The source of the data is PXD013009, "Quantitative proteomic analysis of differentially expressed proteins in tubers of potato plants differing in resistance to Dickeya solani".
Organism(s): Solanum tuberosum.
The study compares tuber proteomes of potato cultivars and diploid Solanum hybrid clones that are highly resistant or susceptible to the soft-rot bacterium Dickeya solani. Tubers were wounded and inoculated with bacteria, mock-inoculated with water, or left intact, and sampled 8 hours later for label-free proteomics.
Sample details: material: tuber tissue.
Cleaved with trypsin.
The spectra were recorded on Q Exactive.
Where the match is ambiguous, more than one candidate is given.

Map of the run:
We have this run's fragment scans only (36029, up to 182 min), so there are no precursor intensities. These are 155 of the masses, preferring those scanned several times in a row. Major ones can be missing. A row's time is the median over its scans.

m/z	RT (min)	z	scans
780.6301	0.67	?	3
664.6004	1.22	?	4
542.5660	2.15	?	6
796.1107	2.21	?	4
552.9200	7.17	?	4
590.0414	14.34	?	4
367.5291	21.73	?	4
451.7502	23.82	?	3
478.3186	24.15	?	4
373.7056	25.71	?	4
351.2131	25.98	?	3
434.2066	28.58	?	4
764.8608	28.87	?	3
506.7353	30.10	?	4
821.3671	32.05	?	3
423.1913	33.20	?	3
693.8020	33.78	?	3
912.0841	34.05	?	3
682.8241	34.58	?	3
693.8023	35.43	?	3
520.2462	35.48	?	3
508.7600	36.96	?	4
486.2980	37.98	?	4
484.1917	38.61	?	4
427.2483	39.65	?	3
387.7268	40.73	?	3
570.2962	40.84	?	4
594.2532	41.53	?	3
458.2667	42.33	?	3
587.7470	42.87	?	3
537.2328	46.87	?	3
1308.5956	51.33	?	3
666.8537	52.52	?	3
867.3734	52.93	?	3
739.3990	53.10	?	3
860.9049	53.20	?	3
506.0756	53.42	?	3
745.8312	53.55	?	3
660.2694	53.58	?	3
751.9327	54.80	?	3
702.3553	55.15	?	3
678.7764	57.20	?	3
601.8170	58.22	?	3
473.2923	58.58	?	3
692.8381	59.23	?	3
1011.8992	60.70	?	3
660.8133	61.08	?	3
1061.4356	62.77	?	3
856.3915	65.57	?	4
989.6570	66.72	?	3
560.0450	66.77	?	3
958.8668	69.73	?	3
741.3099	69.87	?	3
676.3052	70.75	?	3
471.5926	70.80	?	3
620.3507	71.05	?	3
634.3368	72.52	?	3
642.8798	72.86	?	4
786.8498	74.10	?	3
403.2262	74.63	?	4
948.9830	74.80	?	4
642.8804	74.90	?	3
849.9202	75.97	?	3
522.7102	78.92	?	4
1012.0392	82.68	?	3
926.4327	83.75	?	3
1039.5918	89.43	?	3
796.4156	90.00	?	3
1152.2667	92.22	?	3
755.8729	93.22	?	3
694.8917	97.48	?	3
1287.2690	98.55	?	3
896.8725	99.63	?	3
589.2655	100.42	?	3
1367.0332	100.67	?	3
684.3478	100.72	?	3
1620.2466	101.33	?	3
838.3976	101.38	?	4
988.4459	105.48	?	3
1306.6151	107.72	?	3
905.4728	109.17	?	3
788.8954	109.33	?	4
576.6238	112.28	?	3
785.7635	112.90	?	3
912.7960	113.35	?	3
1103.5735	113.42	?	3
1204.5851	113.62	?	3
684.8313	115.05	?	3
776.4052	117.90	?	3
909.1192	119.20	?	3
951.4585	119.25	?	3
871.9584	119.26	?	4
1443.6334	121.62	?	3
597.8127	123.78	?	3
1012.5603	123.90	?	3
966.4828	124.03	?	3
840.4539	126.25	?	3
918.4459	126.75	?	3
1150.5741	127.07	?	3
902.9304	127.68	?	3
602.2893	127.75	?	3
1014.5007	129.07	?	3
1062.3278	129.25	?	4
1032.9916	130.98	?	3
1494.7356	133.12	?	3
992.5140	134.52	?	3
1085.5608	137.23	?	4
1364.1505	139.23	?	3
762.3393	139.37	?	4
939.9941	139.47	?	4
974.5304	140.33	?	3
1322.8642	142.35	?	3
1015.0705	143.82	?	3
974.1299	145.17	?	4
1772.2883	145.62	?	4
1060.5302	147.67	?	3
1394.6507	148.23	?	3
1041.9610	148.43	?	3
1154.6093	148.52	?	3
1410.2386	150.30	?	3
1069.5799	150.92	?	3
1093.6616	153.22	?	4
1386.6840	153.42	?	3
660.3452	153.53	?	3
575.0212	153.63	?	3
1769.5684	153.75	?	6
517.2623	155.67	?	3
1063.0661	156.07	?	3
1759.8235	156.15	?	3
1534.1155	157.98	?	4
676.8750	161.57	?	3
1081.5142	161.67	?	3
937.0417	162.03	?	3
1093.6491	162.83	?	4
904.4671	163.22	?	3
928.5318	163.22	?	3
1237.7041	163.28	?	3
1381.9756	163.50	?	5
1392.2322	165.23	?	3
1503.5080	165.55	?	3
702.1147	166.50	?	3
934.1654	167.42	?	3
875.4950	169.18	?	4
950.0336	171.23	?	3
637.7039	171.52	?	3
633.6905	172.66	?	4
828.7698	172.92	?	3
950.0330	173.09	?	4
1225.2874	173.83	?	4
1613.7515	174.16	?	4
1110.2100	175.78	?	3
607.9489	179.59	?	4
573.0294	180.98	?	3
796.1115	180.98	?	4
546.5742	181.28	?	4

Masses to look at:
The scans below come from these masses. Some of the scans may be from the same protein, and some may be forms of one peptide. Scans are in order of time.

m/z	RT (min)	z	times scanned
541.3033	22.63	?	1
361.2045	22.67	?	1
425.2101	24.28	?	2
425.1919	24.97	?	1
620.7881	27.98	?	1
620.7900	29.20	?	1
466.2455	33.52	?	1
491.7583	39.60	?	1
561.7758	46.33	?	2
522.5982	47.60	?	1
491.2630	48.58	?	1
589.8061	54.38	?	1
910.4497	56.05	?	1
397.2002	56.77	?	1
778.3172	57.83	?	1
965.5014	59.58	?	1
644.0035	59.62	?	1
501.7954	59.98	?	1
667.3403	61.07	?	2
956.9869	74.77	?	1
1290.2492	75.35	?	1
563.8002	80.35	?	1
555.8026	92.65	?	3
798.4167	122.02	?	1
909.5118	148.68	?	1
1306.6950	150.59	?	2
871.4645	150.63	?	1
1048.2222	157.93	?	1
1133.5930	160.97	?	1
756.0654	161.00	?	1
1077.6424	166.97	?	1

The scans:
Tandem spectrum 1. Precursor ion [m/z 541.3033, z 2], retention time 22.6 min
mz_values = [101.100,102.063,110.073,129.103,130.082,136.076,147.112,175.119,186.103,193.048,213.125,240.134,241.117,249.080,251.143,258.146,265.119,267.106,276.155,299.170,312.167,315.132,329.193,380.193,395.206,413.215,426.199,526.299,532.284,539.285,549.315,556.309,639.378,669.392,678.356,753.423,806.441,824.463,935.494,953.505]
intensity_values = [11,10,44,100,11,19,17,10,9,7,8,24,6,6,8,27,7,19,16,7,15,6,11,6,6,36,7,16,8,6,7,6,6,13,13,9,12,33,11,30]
Top hit: KEANILHEK
Chance of being right: 0.99
Interpreted peaks:
ion	m/z
y1	147.112
y2	276.155
y3	413.215
y4	526.299
y5	639.378
y6	753.423
y7	824.463
y8	953.505
b2	258.146
b5	556.309
b6	669.392
b8	935.494
y1-18	129.103
y3-18	395.206
b2-18	240.134
b2-17	241.117
b4-17	426.199
b5-17	539.285
internal ANI	299.170
internal EAN	315.132
internal LHE	380.193
Imm-H	110.073

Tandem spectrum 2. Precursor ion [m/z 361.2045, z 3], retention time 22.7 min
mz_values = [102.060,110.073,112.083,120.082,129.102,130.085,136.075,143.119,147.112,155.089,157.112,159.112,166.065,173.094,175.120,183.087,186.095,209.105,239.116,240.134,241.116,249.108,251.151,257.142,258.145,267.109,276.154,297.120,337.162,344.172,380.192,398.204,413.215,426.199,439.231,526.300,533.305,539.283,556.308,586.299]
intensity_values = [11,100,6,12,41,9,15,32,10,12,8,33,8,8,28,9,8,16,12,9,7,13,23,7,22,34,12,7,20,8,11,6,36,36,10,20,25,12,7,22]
Same neutral mass as scan 1, in a different charge state and at about the same time. The peaks in common include scan 1's b2, b5, y1, y2, y3 and y4.
Top hit: KEANILHEK
Chance of being right: 0.99
Interpreted peaks:
ion	m/z
y1	147.112
y2	276.154
y3	413.215
y4	526.300
b2	258.145
b5	556.308
y1-18	129.102
y1-17	130.085
b2-18	240.134
b2-17	241.116
b4-17	426.199
b5-17	539.283
internal LHE	380.192
Imm-H	110.073

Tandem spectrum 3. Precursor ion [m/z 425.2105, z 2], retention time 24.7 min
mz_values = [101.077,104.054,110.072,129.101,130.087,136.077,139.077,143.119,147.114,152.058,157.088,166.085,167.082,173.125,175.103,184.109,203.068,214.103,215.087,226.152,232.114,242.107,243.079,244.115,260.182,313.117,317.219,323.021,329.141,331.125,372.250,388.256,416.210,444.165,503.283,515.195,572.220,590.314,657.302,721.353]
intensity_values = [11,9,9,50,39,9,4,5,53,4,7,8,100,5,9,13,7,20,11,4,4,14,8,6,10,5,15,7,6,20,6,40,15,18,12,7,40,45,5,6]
Top hit: QMSDAGIK
Chance of being right: 0.99
Interpreted peaks:
ion	m/z
y1	147.114
y3	317.219
y4	388.256
y5	503.283
y6	590.314
y7	721.353
y1-17	130.087
b2-17	243.079
b5-18	515.195
a2	232.114
parent-18^2	416.210
internal SD	203.068
internal SDAG	331.125
Imm-M	104.054

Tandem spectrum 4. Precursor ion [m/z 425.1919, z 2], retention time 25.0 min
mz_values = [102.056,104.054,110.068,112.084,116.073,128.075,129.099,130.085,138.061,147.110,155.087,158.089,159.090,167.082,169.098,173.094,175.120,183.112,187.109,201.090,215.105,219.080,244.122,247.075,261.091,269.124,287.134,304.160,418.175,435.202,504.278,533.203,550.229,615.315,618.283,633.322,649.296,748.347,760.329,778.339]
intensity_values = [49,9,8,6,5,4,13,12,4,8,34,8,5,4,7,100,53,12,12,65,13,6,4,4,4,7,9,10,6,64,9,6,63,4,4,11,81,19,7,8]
Top hit: AEVDMER
Chance of being right: 0.99
Interpreted peaks:
ion	m/z
y1	175.120
y2	304.160
y3	435.202
y4	550.229
y5	649.296
y6	778.339
b2	201.090
y2-17	287.134
y3-17	418.175
y4-17	533.203
y6-18	760.329
a2	173.094
internal DM-28	219.080
internal DM	247.075
internal ME	261.091
Imm-E	102.056
Imm-M	104.054

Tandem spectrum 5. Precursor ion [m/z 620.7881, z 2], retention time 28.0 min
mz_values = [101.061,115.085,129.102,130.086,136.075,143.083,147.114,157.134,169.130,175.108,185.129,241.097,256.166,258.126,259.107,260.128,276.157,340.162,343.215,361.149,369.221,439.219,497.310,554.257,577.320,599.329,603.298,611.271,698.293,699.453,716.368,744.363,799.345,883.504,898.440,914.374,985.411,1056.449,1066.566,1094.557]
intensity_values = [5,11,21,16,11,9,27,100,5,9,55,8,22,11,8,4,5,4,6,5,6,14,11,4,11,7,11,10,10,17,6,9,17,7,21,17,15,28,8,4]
Top hit: AIAADTSGDYEK
Chance of being right: 0.99
Interpreted peaks:
ion	m/z
y1	147.114
y2	276.157
y3	439.219
y5	611.271
y6	698.293
y7	799.345
y8	914.374
y9	985.411
y10	1056.449
b2	185.129
b3	256.166
y1-18	129.102
y1-17	130.086
a2	157.134
internal AA	143.083
Imm-Y	136.075

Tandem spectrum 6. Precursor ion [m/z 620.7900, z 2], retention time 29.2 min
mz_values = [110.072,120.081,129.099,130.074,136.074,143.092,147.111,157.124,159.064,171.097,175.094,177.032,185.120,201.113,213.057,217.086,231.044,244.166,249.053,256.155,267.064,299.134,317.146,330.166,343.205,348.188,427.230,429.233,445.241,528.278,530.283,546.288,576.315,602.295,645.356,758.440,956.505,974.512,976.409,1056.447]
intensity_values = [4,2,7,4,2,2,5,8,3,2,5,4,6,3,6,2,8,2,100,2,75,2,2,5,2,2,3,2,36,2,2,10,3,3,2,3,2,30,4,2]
Top hit: AIAADTSGDYEK
Chance of being right: 0.60
Interpreted peaks:
ion	m/z
y1	147.111
y10	1056.447
Imm-Y	136.074

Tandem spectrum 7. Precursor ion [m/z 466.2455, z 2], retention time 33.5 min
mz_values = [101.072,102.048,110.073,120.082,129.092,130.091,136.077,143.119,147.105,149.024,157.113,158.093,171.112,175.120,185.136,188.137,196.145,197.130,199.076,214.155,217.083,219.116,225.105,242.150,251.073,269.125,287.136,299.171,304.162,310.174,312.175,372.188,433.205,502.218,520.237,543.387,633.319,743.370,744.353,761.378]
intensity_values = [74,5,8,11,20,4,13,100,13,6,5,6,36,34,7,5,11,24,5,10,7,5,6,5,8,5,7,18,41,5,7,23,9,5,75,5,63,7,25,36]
Top hit: GLQISEER
Chance of being right: 0.99
Interpreted peaks:
ion	m/z
y1	175.120
y2	304.162
y3	433.205
y4	520.237
y5	633.319
y6	761.378
b2	171.112
b3	299.171
y1-17	158.093
y2-17	287.136
y6-18	743.370
y6-17	744.353
y6-18^2	372.188
a2	143.119
internal LQ-28	214.155
internal SE	217.083
internal LQ	242.150
Imm-Q	101.072

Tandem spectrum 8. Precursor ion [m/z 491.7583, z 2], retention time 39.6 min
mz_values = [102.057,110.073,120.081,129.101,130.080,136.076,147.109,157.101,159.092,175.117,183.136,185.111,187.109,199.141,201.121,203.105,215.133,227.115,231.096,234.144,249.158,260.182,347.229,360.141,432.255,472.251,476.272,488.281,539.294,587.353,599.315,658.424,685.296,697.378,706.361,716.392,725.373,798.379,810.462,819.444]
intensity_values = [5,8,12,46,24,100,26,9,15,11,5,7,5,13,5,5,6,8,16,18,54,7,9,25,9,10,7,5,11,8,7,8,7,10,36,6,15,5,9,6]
Top hit: YITEEISK
Chance of being right: 0.99
Interpreted peaks:
ion	m/z
y2	234.144
y3	347.229
y4	476.272
y6	706.361
y7	819.444
y1-18	129.101
a2	249.158
internal TEE	360.141
Imm-Y	136.076

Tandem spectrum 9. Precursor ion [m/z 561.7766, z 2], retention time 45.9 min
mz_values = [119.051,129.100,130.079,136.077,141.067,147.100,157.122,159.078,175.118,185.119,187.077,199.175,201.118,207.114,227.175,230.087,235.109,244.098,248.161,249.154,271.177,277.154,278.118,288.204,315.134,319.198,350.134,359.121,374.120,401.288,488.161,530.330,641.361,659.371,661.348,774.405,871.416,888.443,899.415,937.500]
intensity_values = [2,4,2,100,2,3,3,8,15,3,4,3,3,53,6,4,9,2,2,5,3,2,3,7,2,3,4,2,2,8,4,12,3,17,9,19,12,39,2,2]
Top hit: AYNDEEIIR
Chance of being right: 0.99
Interpreted peaks:
ion	m/z
y1	175.118
y2	288.204
y3	401.288
y4	530.330
y5	659.371
y6	774.405
y7	888.443
b2	235.109
y2-17	271.177
y5-18	641.361
y7-17	871.416
a2	207.114
internal II	227.175
internal NDE	359.121
internal DEE	374.120
internal NDEE	488.161
Imm-Y	136.077

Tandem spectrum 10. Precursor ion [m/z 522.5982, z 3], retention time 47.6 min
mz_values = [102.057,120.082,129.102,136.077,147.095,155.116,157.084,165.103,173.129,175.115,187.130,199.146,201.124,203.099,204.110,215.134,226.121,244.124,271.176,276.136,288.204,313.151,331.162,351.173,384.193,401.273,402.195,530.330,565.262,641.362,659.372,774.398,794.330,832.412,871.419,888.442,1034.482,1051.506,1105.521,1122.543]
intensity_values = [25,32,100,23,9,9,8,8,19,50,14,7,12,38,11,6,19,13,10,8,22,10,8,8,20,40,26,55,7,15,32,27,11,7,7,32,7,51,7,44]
Against scan 9, this peptide measures about 443.23 Da heavier. Recurring here: scan 9's y2, y4, y5, y6 and y7.
Top hit: ISDKAYNDEEIIR
Chance of being right: 0.99
Interpreted peaks:
ion	m/z
y2	288.204
y4	530.330
y5	659.372
y6	774.398
y7	888.442
y8	1051.506
y9	1122.543
b2	201.124
y2-17	271.176
y5-18	641.362
y7-17	871.419
y8-17	1034.482
y9-17	1105.521
b6-17^2	331.162
a2	173.129
internal SDKA	402.195
Imm-Y	136.077

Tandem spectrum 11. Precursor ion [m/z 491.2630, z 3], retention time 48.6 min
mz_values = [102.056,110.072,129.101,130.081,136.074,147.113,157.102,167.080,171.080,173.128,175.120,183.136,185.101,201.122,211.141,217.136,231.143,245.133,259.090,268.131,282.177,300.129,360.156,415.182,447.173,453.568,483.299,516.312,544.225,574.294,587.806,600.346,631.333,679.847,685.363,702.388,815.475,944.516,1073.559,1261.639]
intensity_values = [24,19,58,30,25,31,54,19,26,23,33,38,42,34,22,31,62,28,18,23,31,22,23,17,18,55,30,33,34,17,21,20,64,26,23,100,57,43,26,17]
Top hit: IPSTEEIADRVNK
Chance of being right: 0.99
Interpreted peaks:
ion	m/z
y1	147.113
y6	702.388
y7	815.475
y8	944.516
y9	1073.559
y10^2	587.806
y11	1261.639
y12^2	679.847
y12^3	453.568
b2	211.141
y1-18	129.101
y6-17	685.363
internal PSTE	415.182
internal STEE	447.173
internal PSTEE	544.225
Imm-E	102.056

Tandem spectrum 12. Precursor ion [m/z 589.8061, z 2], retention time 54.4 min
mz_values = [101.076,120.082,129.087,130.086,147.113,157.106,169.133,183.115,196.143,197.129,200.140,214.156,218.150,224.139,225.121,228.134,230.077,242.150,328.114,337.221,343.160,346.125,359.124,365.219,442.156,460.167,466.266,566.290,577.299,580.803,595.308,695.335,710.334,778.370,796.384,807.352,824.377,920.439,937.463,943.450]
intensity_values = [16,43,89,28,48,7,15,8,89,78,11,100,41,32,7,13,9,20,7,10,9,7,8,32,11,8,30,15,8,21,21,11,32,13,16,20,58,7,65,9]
Top hit: QILNDETFAK
Chance of being right: 0.99
Interpreted peaks:
ion	m/z
y1	147.113
y2	218.150
y3	365.219
y4	466.266
y5	595.308
y6	710.334
y7	824.377
y8	937.463
b2	242.150
y1-17	130.086
y2-18	200.140
y5-18	577.299
y7-17	807.352
y8-17	920.439
b2-18	224.139
b2-17	225.121
b3-18	337.221
b5-18	566.290
b6-18	695.335
b7-18	796.384
b8-18	943.450
a2	214.156
parent-18^2	580.803
internal LN	228.134
internal ND	230.077
internal DET-18	328.114
internal LND	343.160
internal DET	346.125
internal NDET	460.167
Imm-F	120.082

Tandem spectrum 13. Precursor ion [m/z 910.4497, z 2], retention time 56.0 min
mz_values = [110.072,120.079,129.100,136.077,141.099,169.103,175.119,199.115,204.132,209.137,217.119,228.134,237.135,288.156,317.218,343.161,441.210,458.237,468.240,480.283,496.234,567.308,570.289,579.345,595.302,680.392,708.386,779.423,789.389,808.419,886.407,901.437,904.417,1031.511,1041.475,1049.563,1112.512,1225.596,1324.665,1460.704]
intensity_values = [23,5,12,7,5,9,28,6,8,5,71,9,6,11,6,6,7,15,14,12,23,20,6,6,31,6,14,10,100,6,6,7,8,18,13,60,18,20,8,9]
Top hit: GLGMHVIAHDPYAPADR
Chance of being right: 0.99
Interpreted peaks:
ion	m/z
y1	175.119
y4	458.237
y7	789.389
y8	904.417
y9	1041.475
y10	1112.512
y11	1225.596
y12	1324.665
b3	228.134
b5	496.234
b6	595.302
b7	708.386
b8	779.423
b10	1031.511
y4-17	441.210
y8-18	886.407
a5	468.240
a6	567.308
a7	680.392
parent-18^2	901.437
internal HV	237.135
Imm-H	110.072
Imm-Y	136.077

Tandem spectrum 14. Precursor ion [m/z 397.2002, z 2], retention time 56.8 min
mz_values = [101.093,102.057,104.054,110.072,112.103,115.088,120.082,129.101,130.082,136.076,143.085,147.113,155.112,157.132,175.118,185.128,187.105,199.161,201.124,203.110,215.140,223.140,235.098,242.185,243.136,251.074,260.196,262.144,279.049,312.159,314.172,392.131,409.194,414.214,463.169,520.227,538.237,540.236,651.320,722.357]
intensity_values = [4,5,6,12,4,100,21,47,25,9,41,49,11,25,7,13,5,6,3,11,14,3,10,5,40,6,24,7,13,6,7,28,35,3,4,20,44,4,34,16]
Top hit: AAIEC[Methylthio]LK
Chance of being right: 0.99
Interpreted peaks:
ion	m/z
y1	147.113
y2	260.196
y3	409.194
y4	538.237
y5	651.320
y6	722.357
y1-18	129.101
y2-18	242.185
y4-18	520.227
a2	115.088
internal AI	185.128
internal IE-28	215.140
internal IE	243.136
internal EC[Methylthio]	279.049
internal AIE	314.172
internal IEC[Methylthio]	392.131
internal AIEC[Methylthio]	463.169

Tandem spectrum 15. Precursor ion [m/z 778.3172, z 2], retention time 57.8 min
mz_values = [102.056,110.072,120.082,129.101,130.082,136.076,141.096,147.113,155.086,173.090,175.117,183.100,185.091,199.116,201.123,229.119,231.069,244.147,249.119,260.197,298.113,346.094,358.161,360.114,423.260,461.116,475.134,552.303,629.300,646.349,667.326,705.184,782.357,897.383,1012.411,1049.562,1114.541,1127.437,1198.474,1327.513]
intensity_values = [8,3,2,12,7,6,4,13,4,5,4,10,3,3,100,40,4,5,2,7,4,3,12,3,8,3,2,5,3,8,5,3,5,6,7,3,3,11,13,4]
Top hit: DLEADDDDDEYLK
Chance of being right: 0.99
Interpreted peaks:
ion	m/z
y1	147.113
y2	260.197
y3	423.260
y4	552.303
y5	667.326
y6	782.357
y7	897.383
y8	1012.411
y9	1127.437
y10	1198.474
y11	1327.513
b2	229.119
b3	358.161
y1-18	129.101
a2	201.123
internal DDDD	461.116
internal DDDE	475.134
Imm-E	102.056
Imm-Y	136.076

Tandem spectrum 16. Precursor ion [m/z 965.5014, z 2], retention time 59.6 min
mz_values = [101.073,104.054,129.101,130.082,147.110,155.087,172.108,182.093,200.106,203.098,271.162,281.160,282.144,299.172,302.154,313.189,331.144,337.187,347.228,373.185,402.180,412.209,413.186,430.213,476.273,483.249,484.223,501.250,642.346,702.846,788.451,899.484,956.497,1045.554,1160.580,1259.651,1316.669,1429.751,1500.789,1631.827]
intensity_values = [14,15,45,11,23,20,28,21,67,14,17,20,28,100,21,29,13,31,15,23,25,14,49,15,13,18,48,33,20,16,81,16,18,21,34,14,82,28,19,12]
Top hit: QAVMAIGVDEQPSKESLK
Chance of being right: 0.99
Interpreted peaks:
ion	m/z
y1	147.110
y3	347.228
y4	476.273
y7	788.451
y9	1045.554
y10	1160.580
y11	1259.651
y12	1316.669
y13	1429.751
y14	1500.789
y15	1631.827
b2	200.106
b3	299.172
b4	430.213
b5	501.250
y1-18	129.101
y8-17	899.484
b2-18	182.093
b3-18	281.160
b3-17	282.144
b4-17	413.186
b5-17	484.223
a2	172.108
parent-18^2	956.497
internal AVM	302.154
internal PSK	313.189
internal PSKESL	642.346
Imm-M	104.054

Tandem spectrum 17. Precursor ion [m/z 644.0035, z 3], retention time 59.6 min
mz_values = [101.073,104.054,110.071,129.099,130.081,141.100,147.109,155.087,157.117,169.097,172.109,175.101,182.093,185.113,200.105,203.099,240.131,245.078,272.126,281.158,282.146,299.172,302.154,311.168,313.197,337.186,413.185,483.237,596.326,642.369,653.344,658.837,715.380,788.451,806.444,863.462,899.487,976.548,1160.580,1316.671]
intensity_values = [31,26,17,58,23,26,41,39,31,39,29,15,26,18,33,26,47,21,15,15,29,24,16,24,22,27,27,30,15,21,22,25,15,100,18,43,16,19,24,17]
Same neutral mass as scan 16, in a different charge state and at about the same time. Recurring here: that scan's b2, b3, y7, y10 and y12.
Top hit: QAVMAIGVDEQPSKESLK
Chance of being right: 0.90
Interpreted peaks:
ion	m/z
y7	788.451
y10	1160.580
y12	1316.671
y12^2	658.837
y13^2	715.380
b2	200.105
b3	299.172
y8-17	899.487
b2-18	182.093
b3-18	281.158
b3-17	282.146
b4-17	413.185
b5-18	483.237
b6-18	596.326
b7-18	653.344
a1	101.073
a2	172.109
internal DE	245.078
internal GVD	272.126
internal AVM	302.154
Imm-M	104.054

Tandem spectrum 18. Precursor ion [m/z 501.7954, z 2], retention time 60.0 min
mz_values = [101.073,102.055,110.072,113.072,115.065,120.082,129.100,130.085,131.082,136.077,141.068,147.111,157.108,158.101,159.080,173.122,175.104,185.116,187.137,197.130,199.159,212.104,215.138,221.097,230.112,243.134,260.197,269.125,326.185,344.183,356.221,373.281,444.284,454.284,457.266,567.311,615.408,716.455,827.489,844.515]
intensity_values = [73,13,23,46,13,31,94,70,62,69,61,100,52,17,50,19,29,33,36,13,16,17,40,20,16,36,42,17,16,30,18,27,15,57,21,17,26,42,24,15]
Top hit: GTQTLELIK
Chance of being right: 0.99
Interpreted peaks:
ion	m/z
y1	147.111
y2	260.197
y3	373.281
y5	615.408
y6	716.455
y7	844.515
y1-17	130.085
y7-17	827.489
b2-18	141.068
b3-18	269.125
a2	131.082
internal TLE	344.183
internal LEL	356.221
internal TLEL	457.266
Imm-E	102.055

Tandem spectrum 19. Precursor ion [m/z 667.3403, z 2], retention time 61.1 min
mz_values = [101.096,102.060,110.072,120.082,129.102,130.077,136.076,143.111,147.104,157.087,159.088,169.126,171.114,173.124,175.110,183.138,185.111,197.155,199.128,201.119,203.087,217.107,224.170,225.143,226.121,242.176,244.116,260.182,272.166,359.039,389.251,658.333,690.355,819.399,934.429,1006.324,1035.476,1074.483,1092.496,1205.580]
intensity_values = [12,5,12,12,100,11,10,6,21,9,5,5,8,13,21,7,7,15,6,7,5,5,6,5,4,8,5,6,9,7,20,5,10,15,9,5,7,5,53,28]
Top hit: KLGTDEWDLTR
Chance of being right: 0.99
Interpreted peaks:
ion	m/z
y3	389.251
y5	690.355
y6	819.399
y7	934.429
y8	1035.476
y9	1092.496
y10	1205.580
y9-18	1074.483
parent-18^2	658.333

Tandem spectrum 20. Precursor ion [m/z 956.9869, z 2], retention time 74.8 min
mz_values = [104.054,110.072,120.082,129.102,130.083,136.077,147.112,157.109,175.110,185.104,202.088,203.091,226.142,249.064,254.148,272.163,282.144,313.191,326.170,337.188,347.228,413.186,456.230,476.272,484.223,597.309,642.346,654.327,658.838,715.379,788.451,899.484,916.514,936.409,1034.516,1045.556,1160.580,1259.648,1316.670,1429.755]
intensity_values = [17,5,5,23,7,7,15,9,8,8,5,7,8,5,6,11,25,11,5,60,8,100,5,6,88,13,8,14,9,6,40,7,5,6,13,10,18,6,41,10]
Compared with scan 16, the neutral mass is about 17.03 Da lighter. The peaks in common include that scan's y3, y4, y7, y9, y10, y11, y12 and y13. Shifted by that mass: scan 16's b3 to 282.144, b4 to 413.186, b5 to 484.223.
Top hit: [Gln->pyro-Glu]-QAVMAIGVDEQPSKESLK
Chance of being right: 0.99
Interpreted peaks:
ion	m/z
y1	147.112
y3	347.228
y4	476.272
y7	788.451
y8	916.514
y9	1045.556
y10	1160.580
y11	1259.648
y12	1316.670
y12^2	658.838
y13	1429.755
y13^2	715.379
b3	282.144
b4	413.186
b5	484.223
b6	597.309
b7	654.327
y1-18	129.102
y8-17	899.484
a3	254.148
a5	456.230
internal PSKESL	642.346
Imm-M	104.054

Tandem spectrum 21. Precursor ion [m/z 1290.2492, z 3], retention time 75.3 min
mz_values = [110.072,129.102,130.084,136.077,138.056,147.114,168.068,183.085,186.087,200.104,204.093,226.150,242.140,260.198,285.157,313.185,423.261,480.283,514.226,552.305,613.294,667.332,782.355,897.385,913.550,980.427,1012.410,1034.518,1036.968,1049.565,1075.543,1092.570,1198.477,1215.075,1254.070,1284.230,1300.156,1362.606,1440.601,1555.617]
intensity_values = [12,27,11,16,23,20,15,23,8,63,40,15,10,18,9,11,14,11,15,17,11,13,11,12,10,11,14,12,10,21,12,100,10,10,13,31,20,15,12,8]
Compared with scan 15, this peptide measures about 2313.11 Da heavier. Recurring here: scan 15's y2, y3, y4, y5, y6, y7, y8 and y10.
Top hit: AQLSATFNHYNDHHGHEIIKDLEADDDDDEYLK
Chance of being right: 0.99
Interpreted peaks:
ion	m/z
y1	147.114
y2	260.198
y3	423.261
y4	552.305
y5	667.332
y6	782.355
y7	897.385
y8	1012.410
y10	1198.477
y12	1440.601
y13	1555.617
y21^2	1254.070
b2	200.104
b3	313.185
b12	1362.606
b17^2	980.427
b18^2	1036.968
b21^2	1215.075
y1-18	129.102
y1-17	130.084
parent-18^3	1284.230
Imm-H	110.072
Imm-Y	136.077

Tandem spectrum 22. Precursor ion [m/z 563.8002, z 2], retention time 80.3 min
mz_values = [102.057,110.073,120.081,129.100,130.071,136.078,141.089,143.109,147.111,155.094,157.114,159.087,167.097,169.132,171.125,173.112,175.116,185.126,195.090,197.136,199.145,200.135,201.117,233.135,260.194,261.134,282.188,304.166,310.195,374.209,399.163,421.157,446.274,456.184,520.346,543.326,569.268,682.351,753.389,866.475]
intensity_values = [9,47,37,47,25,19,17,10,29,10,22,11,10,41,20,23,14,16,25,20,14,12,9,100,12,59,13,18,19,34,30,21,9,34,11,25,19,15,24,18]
Top hit: M[Oxidation]LLALIGHGDA
Chance of being right: 0.99
Interpreted peaks:
ion	m/z
y4	399.163
y5	456.184
y6	569.268
y7	682.351
y8	753.389
y9	866.475
b3	374.209
a2	233.135
Imm-H	110.073

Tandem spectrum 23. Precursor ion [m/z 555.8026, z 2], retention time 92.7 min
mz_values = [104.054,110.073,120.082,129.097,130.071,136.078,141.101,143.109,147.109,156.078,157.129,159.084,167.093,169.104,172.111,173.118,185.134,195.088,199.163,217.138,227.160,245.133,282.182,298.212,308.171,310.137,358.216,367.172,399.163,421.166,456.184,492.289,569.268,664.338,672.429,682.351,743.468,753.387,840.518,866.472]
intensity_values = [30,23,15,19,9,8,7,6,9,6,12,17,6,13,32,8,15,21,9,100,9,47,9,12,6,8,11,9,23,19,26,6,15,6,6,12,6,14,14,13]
Against scan 22, this peptide measures about 16.00 Da lighter. Recurring here: that scan's y4, y5, y6, y7, y8 and y9. Moved by the same mass: scan 22's b3 to 358.216.
Top hit: MLLALIGHGDA
Chance of being right: 0.99
Interpreted peaks:
ion	m/z
y4	399.163
y5	456.184
y6	569.268
y7	682.351
y8	753.387
y9	866.472
b2	245.133
b3	358.216
y7-18	664.338
a2	217.138
internal GH-28	167.093
internal GH	195.088
internal LLA	298.212
internal IGH	308.171
Imm-M	104.054
Imm-H	110.073

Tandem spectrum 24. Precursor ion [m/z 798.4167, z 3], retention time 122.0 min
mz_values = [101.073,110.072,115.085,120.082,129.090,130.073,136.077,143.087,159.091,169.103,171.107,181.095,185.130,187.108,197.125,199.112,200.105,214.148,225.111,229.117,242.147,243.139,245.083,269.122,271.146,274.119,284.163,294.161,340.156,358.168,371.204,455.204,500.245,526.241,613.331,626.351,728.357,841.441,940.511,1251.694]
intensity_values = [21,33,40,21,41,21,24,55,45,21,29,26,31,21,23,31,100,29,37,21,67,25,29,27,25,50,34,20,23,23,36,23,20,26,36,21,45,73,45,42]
Top hit: AAGASWIQLDEPTLVLDLESHK
Chance of being right: 0.90
Interpreted peaks:
ion	m/z
y3	371.204
y4	500.245
y5	613.331
y6	728.357
y7	841.441
y8	940.511
y11	1251.694
y11^2	626.351
b3	200.105
b6-18	526.241
a2	115.085
internal LD	229.117
internal SW	274.119
Imm-H	110.072
Imm-W	159.091

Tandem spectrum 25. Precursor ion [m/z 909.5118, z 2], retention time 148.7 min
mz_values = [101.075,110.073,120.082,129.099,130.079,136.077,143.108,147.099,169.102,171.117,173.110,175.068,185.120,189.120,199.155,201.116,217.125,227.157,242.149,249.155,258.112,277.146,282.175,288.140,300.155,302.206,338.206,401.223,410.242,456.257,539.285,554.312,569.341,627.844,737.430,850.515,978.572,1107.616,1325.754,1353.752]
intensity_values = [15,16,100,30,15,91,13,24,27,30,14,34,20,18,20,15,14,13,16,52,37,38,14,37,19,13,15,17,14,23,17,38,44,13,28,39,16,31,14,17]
Top hit: RIGEIPAIQEFVYLGL
Chance of being right: 0.99
Interpreted peaks:
ion	m/z
y2	189.120
y3	302.206
b4	456.257
b5	569.341
b7	737.430
b8	850.515
b9	978.572
b10	1107.616
b10^2	554.312
b11^2	627.844
b12	1353.752
a12	1325.754
internal IQ	242.149
internal IGE	300.155
internal PAIQ	410.242
internal PAIQE	539.285
Imm-F	120.082
Imm-Y	136.077

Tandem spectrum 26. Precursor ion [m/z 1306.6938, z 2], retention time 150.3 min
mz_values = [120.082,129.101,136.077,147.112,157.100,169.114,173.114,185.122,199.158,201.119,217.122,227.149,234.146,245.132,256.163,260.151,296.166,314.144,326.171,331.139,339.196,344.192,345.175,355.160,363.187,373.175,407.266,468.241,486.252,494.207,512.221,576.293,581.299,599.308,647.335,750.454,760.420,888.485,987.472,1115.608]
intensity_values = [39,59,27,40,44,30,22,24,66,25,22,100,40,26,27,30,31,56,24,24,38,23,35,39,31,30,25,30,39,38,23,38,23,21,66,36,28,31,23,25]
Top hit: LLLDGSPESPVEFIQVQIANVESK
Chance of being right: 0.90
Interpreted peaks:
ion	m/z
y1	147.112
y2	234.146
y3	363.187
y5	576.293
y6	647.335
y7	760.420
y8	888.485
y10	1115.608
y1-18	129.101
y2-17	217.122
y3-18	345.175
internal PVE	326.171
Imm-F	120.082

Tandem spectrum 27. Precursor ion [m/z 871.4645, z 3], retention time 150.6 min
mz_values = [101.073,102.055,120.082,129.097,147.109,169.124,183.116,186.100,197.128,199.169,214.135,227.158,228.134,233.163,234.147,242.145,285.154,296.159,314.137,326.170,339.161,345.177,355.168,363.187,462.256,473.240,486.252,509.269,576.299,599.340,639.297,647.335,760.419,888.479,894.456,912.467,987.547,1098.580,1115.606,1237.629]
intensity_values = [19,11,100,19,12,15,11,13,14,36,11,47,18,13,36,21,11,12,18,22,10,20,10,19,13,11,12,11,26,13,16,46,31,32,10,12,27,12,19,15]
The same neutral mass as scan 26, at another charge and at about the same time. Shared peaks include that scan's y2, y3, y5, y6, y7, y8 and y10.
Top hit: LLLDGSPESPVEFIQVQIANVESK
Chance of being right: 0.99
Interpreted peaks:
ion	m/z
y2	234.147
y3	363.187
y4	462.256
y5	576.299
y6	647.335
y7	760.419
y8	888.479
y9	987.547
y10	1115.606
b6	599.340
b9	912.467
b12	1237.629
y3-18	345.177
y10-17	1098.580
b9-18	894.456
internal PV	197.128
internal QV	228.134
internal ANV	285.154
internal SPE	314.137
internal PVE	326.170
internal PVEF	473.240
internal PESPVE	639.297
Imm-E	102.055
Imm-F	120.082

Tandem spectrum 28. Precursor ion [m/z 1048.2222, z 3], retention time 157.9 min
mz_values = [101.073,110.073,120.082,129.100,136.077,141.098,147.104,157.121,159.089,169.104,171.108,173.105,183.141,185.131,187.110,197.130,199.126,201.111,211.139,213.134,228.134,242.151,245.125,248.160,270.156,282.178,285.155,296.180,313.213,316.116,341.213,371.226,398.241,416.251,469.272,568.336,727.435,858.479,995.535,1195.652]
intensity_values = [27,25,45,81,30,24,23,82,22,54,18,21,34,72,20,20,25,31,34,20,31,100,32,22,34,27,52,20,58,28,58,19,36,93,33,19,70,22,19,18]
Top hit: AIGVQLVSFDEALASADFISLHMPLTPATK
Chance of being right: 0.90
Interpreted peaks:
ion	m/z
y2	248.160
y4	416.251
y7	727.435
y8	858.479
y9	995.535
y11	1195.652
b2	185.131
b3	242.151
b4	341.213
b5	469.272
y4-18	398.241
internal VS	187.110
internal VQ	228.134
internal GVQ	285.155
internal DEA	316.116
Imm-H	110.073
Imm-F	120.082

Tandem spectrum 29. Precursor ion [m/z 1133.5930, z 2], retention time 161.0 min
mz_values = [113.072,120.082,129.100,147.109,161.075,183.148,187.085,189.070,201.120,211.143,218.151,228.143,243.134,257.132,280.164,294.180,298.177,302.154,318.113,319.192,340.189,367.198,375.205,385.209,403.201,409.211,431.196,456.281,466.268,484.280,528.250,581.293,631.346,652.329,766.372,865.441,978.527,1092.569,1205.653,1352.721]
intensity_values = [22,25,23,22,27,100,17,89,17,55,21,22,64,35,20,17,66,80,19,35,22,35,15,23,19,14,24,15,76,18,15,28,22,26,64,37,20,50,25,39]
Top hit: GMIEPISSVFINLVNADFTAK
Chance of being right: 0.99
Interpreted peaks:
ion	m/z
y2	218.151
y4	466.268
y5	581.293
y6	652.329
y7	766.372
y8	865.441
y9	978.527
y10	1092.569
y11	1205.653
y12	1352.721
b2	189.070
b3	302.154
b4	431.196
b5	528.250
y2-17	201.120
a2	161.075
a4	403.201
internal PI-28	183.148
internal PI	211.143
internal IE	243.134
internal PIS-18	280.164
internal PIS	298.177
internal IEP	340.189
internal FIN	375.205
internal PISS	385.209
internal PISSV	484.280
internal PISSVF	631.346
Imm-F	120.082

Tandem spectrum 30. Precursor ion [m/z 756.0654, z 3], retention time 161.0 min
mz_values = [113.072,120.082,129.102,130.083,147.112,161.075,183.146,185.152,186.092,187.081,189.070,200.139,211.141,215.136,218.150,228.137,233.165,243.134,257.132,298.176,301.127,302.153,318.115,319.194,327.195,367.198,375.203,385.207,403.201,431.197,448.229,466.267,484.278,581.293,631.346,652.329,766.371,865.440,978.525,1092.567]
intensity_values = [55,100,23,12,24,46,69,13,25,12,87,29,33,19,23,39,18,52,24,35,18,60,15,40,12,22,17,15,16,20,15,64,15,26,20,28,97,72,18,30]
Same neutral mass as scan 29, at another charge and at about the same time. The peaks in common include scan 29's y2, y4, y5, y6, y7, y8, y9 and y10.
Top hit: GMIEPISSVFINLVNADFTAK
Chance of being right: 0.99
Interpreted peaks:
ion	m/z
y1	147.112
y2	218.150
y3	319.194
y4	466.267
y5	581.293
y6	652.329
y7	766.371
y8	865.440
y9	978.525
y10	1092.567
b2	189.070
b3	302.153
b4	431.197
y1-18	129.102
y2-18	200.139
a2	161.075
a4	403.201
internal IE	243.134
internal PIS	298.176
internal FIN	375.203
internal PISS	385.207
internal PISSV	484.278
internal PISSVF	631.346
Imm-F	120.082

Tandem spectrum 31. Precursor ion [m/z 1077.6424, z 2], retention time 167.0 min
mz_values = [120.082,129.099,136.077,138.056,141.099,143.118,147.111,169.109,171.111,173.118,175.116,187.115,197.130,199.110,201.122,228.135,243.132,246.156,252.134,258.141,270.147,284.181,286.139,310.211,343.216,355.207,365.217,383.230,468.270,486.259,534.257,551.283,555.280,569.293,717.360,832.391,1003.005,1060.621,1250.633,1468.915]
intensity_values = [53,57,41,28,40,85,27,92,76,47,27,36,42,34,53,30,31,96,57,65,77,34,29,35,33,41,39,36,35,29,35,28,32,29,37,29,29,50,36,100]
Top hit: SLGIDTVPVLVGPVSFLLLSK
Chance of being right: 0.90
Interpreted peaks:
ion	m/z
y1	147.111
y10	1060.621
y14	1468.915
b2	201.122
b3	258.141
b5	486.259
b6-18	569.293
internal GID	286.139
internal PVL	310.211
Imm-F	120.082

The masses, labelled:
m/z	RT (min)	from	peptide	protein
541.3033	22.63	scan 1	KEANILHEK	Annexin (A0ABQ7V277)
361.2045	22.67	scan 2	KEANILHEK	Annexin (A0ABQ7V277)
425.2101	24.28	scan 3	QMSDAGIK	5-methyltetrahydropteroyltriglutamate--homocysteine S-methyltransferase (Q9LM03)
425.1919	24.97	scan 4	AEVDMER	Annexin (A0ABQ7V277)
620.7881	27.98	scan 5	AIAADTSGDYEK	Annexin (A0ABQ7V277)
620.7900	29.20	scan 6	AIAADTSGDYEK (uncertain)	Annexin (A0ABQ7V277), if the peptide is right
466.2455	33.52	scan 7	GLQISEER	D-3-phosphoglycerate dehydrogenase (A0ABQ7VEH5)
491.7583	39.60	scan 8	YITEEISK	a variant or close relative of 5-methyltetrahydropteroyltriglutamate--homocysteine S-methyltransferase (Q9LM03)
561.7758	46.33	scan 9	AYNDEEIIR	Annexin (A0ABQ7V277)
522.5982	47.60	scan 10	ISDKAYNDEEIIR	Annexin (A0ABQ7V277)
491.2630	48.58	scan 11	IPSTEEIADRVNK	5-methyltetrahydropteroyltriglutamate--homocysteine S-methyltransferase (Q9LM03)
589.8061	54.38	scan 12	QILNDETFAK	D-3-phosphoglycerate dehydrogenase (A0ABQ7VEH5)
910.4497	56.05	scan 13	GLGMHVIAHDPYAPADR	D-3-phosphoglycerate dehydrogenase (A0ABQ7VEH5)
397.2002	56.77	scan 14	AAIEC[Methylthio]LK	Annexin (A0ABQ7V277)
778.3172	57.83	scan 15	DLEADDDDDEYLK	Annexin (A0ABQ7V277)
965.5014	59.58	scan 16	QAVMAIGVDEQPSKESLK	D-3-phosphoglycerate dehydrogenase (A0ABQ7VEH5)
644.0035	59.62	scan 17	QAVMAIGVDEQPSKESLK	D-3-phosphoglycerate dehydrogenase (A0ABQ7VEH5)
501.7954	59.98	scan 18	GTQTLELIK	5-methyltetrahydropteroyltriglutamate--homocysteine S-methyltransferase (Q9LM03)
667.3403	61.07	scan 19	KLGTDEWDLTR	Annexin (A0ABQ7V277)
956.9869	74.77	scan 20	[Gln->pyro-Glu]-QAVMAIGVDEQPSKESLK	D-3-phosphoglycerate dehydrogenase (A0ABQ7VEH5)
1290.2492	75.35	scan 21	AQLSATFNHYNDHHGHEIIKDLEADDDDDEYLK	Annexin (A0ABQ7V277)
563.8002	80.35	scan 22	M[Oxidation]LLALIGHGDA	Annexin (A0ABQ7V277)
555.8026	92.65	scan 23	MLLALIGHGDA	Annexin (A0ABQ7V277)
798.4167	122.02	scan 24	AAGASWIQLDEPTLVLDLESHK	5-methyltetrahydropteroyltriglutamate--homocysteine S-methyltransferase (Q9LM03)
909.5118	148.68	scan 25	RIGEIPAIQEFVYLGL	D-3-phosphoglycerate dehydrogenase (A0ABQ7VEH5)
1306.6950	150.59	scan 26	LLLDGSPESPVEFIQVQIANVESK	D-3-phosphoglycerate dehydrogenase (A0ABQ7VEH5)
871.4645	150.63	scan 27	LLLDGSPESPVEFIQVQIANVESK	D-3-phosphoglycerate dehydrogenase (A0ABQ7VEH5)
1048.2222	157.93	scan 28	AIGVQLVSFDEALASADFISLHMPLTPATK	D-3-phosphoglycerate dehydrogenase (A0ABQ7VEH5)
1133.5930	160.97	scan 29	GMIEPISSVFINLVNADFTAK	D-3-phosphoglycerate dehydrogenase (A0ABQ7VEH5)
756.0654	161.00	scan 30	GMIEPISSVFINLVNADFTAK	D-3-phosphoglycerate dehydrogenase (A0ABQ7VEH5)
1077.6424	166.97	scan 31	SLGIDTVPVLVGPVSFLLLSK	a variant or close relative of 5-methyltetrahydropteroyltriglutamate--homocysteine S-methyltransferase (Q9LM03)

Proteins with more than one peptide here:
- Scans 1, 2, 4, 5, 9, 10, 14, 15, 19, 21, 22 and 23: 10 peptides of Annexin (KY290_021673, A0ABQ7V277). These scans cover residues 170-191, 199-231, 235-241, 257-267, 273-279 and 295-317 of its 317 residues. Scan 6 may belong here too.
- Scans 3, 8, 11, 18, 24 and 31: 6 peptides of 5-methyltetrahydropteroyltriglutamate--homocysteine S-methyltransferase (MS, Q9LM03) or of its close relatives.
- Scans 7, 12, 13, 16, 17, 20, 25, 26, 27, 28, 29 and 30: 8 peptides of D-3-phosphoglycerate dehydrogenase (KY290_018538, A0ABQ7VEH5). These scans cover residues 218-234, 237-276, 434-454, 457-488 and 567-600 of its 600 residues.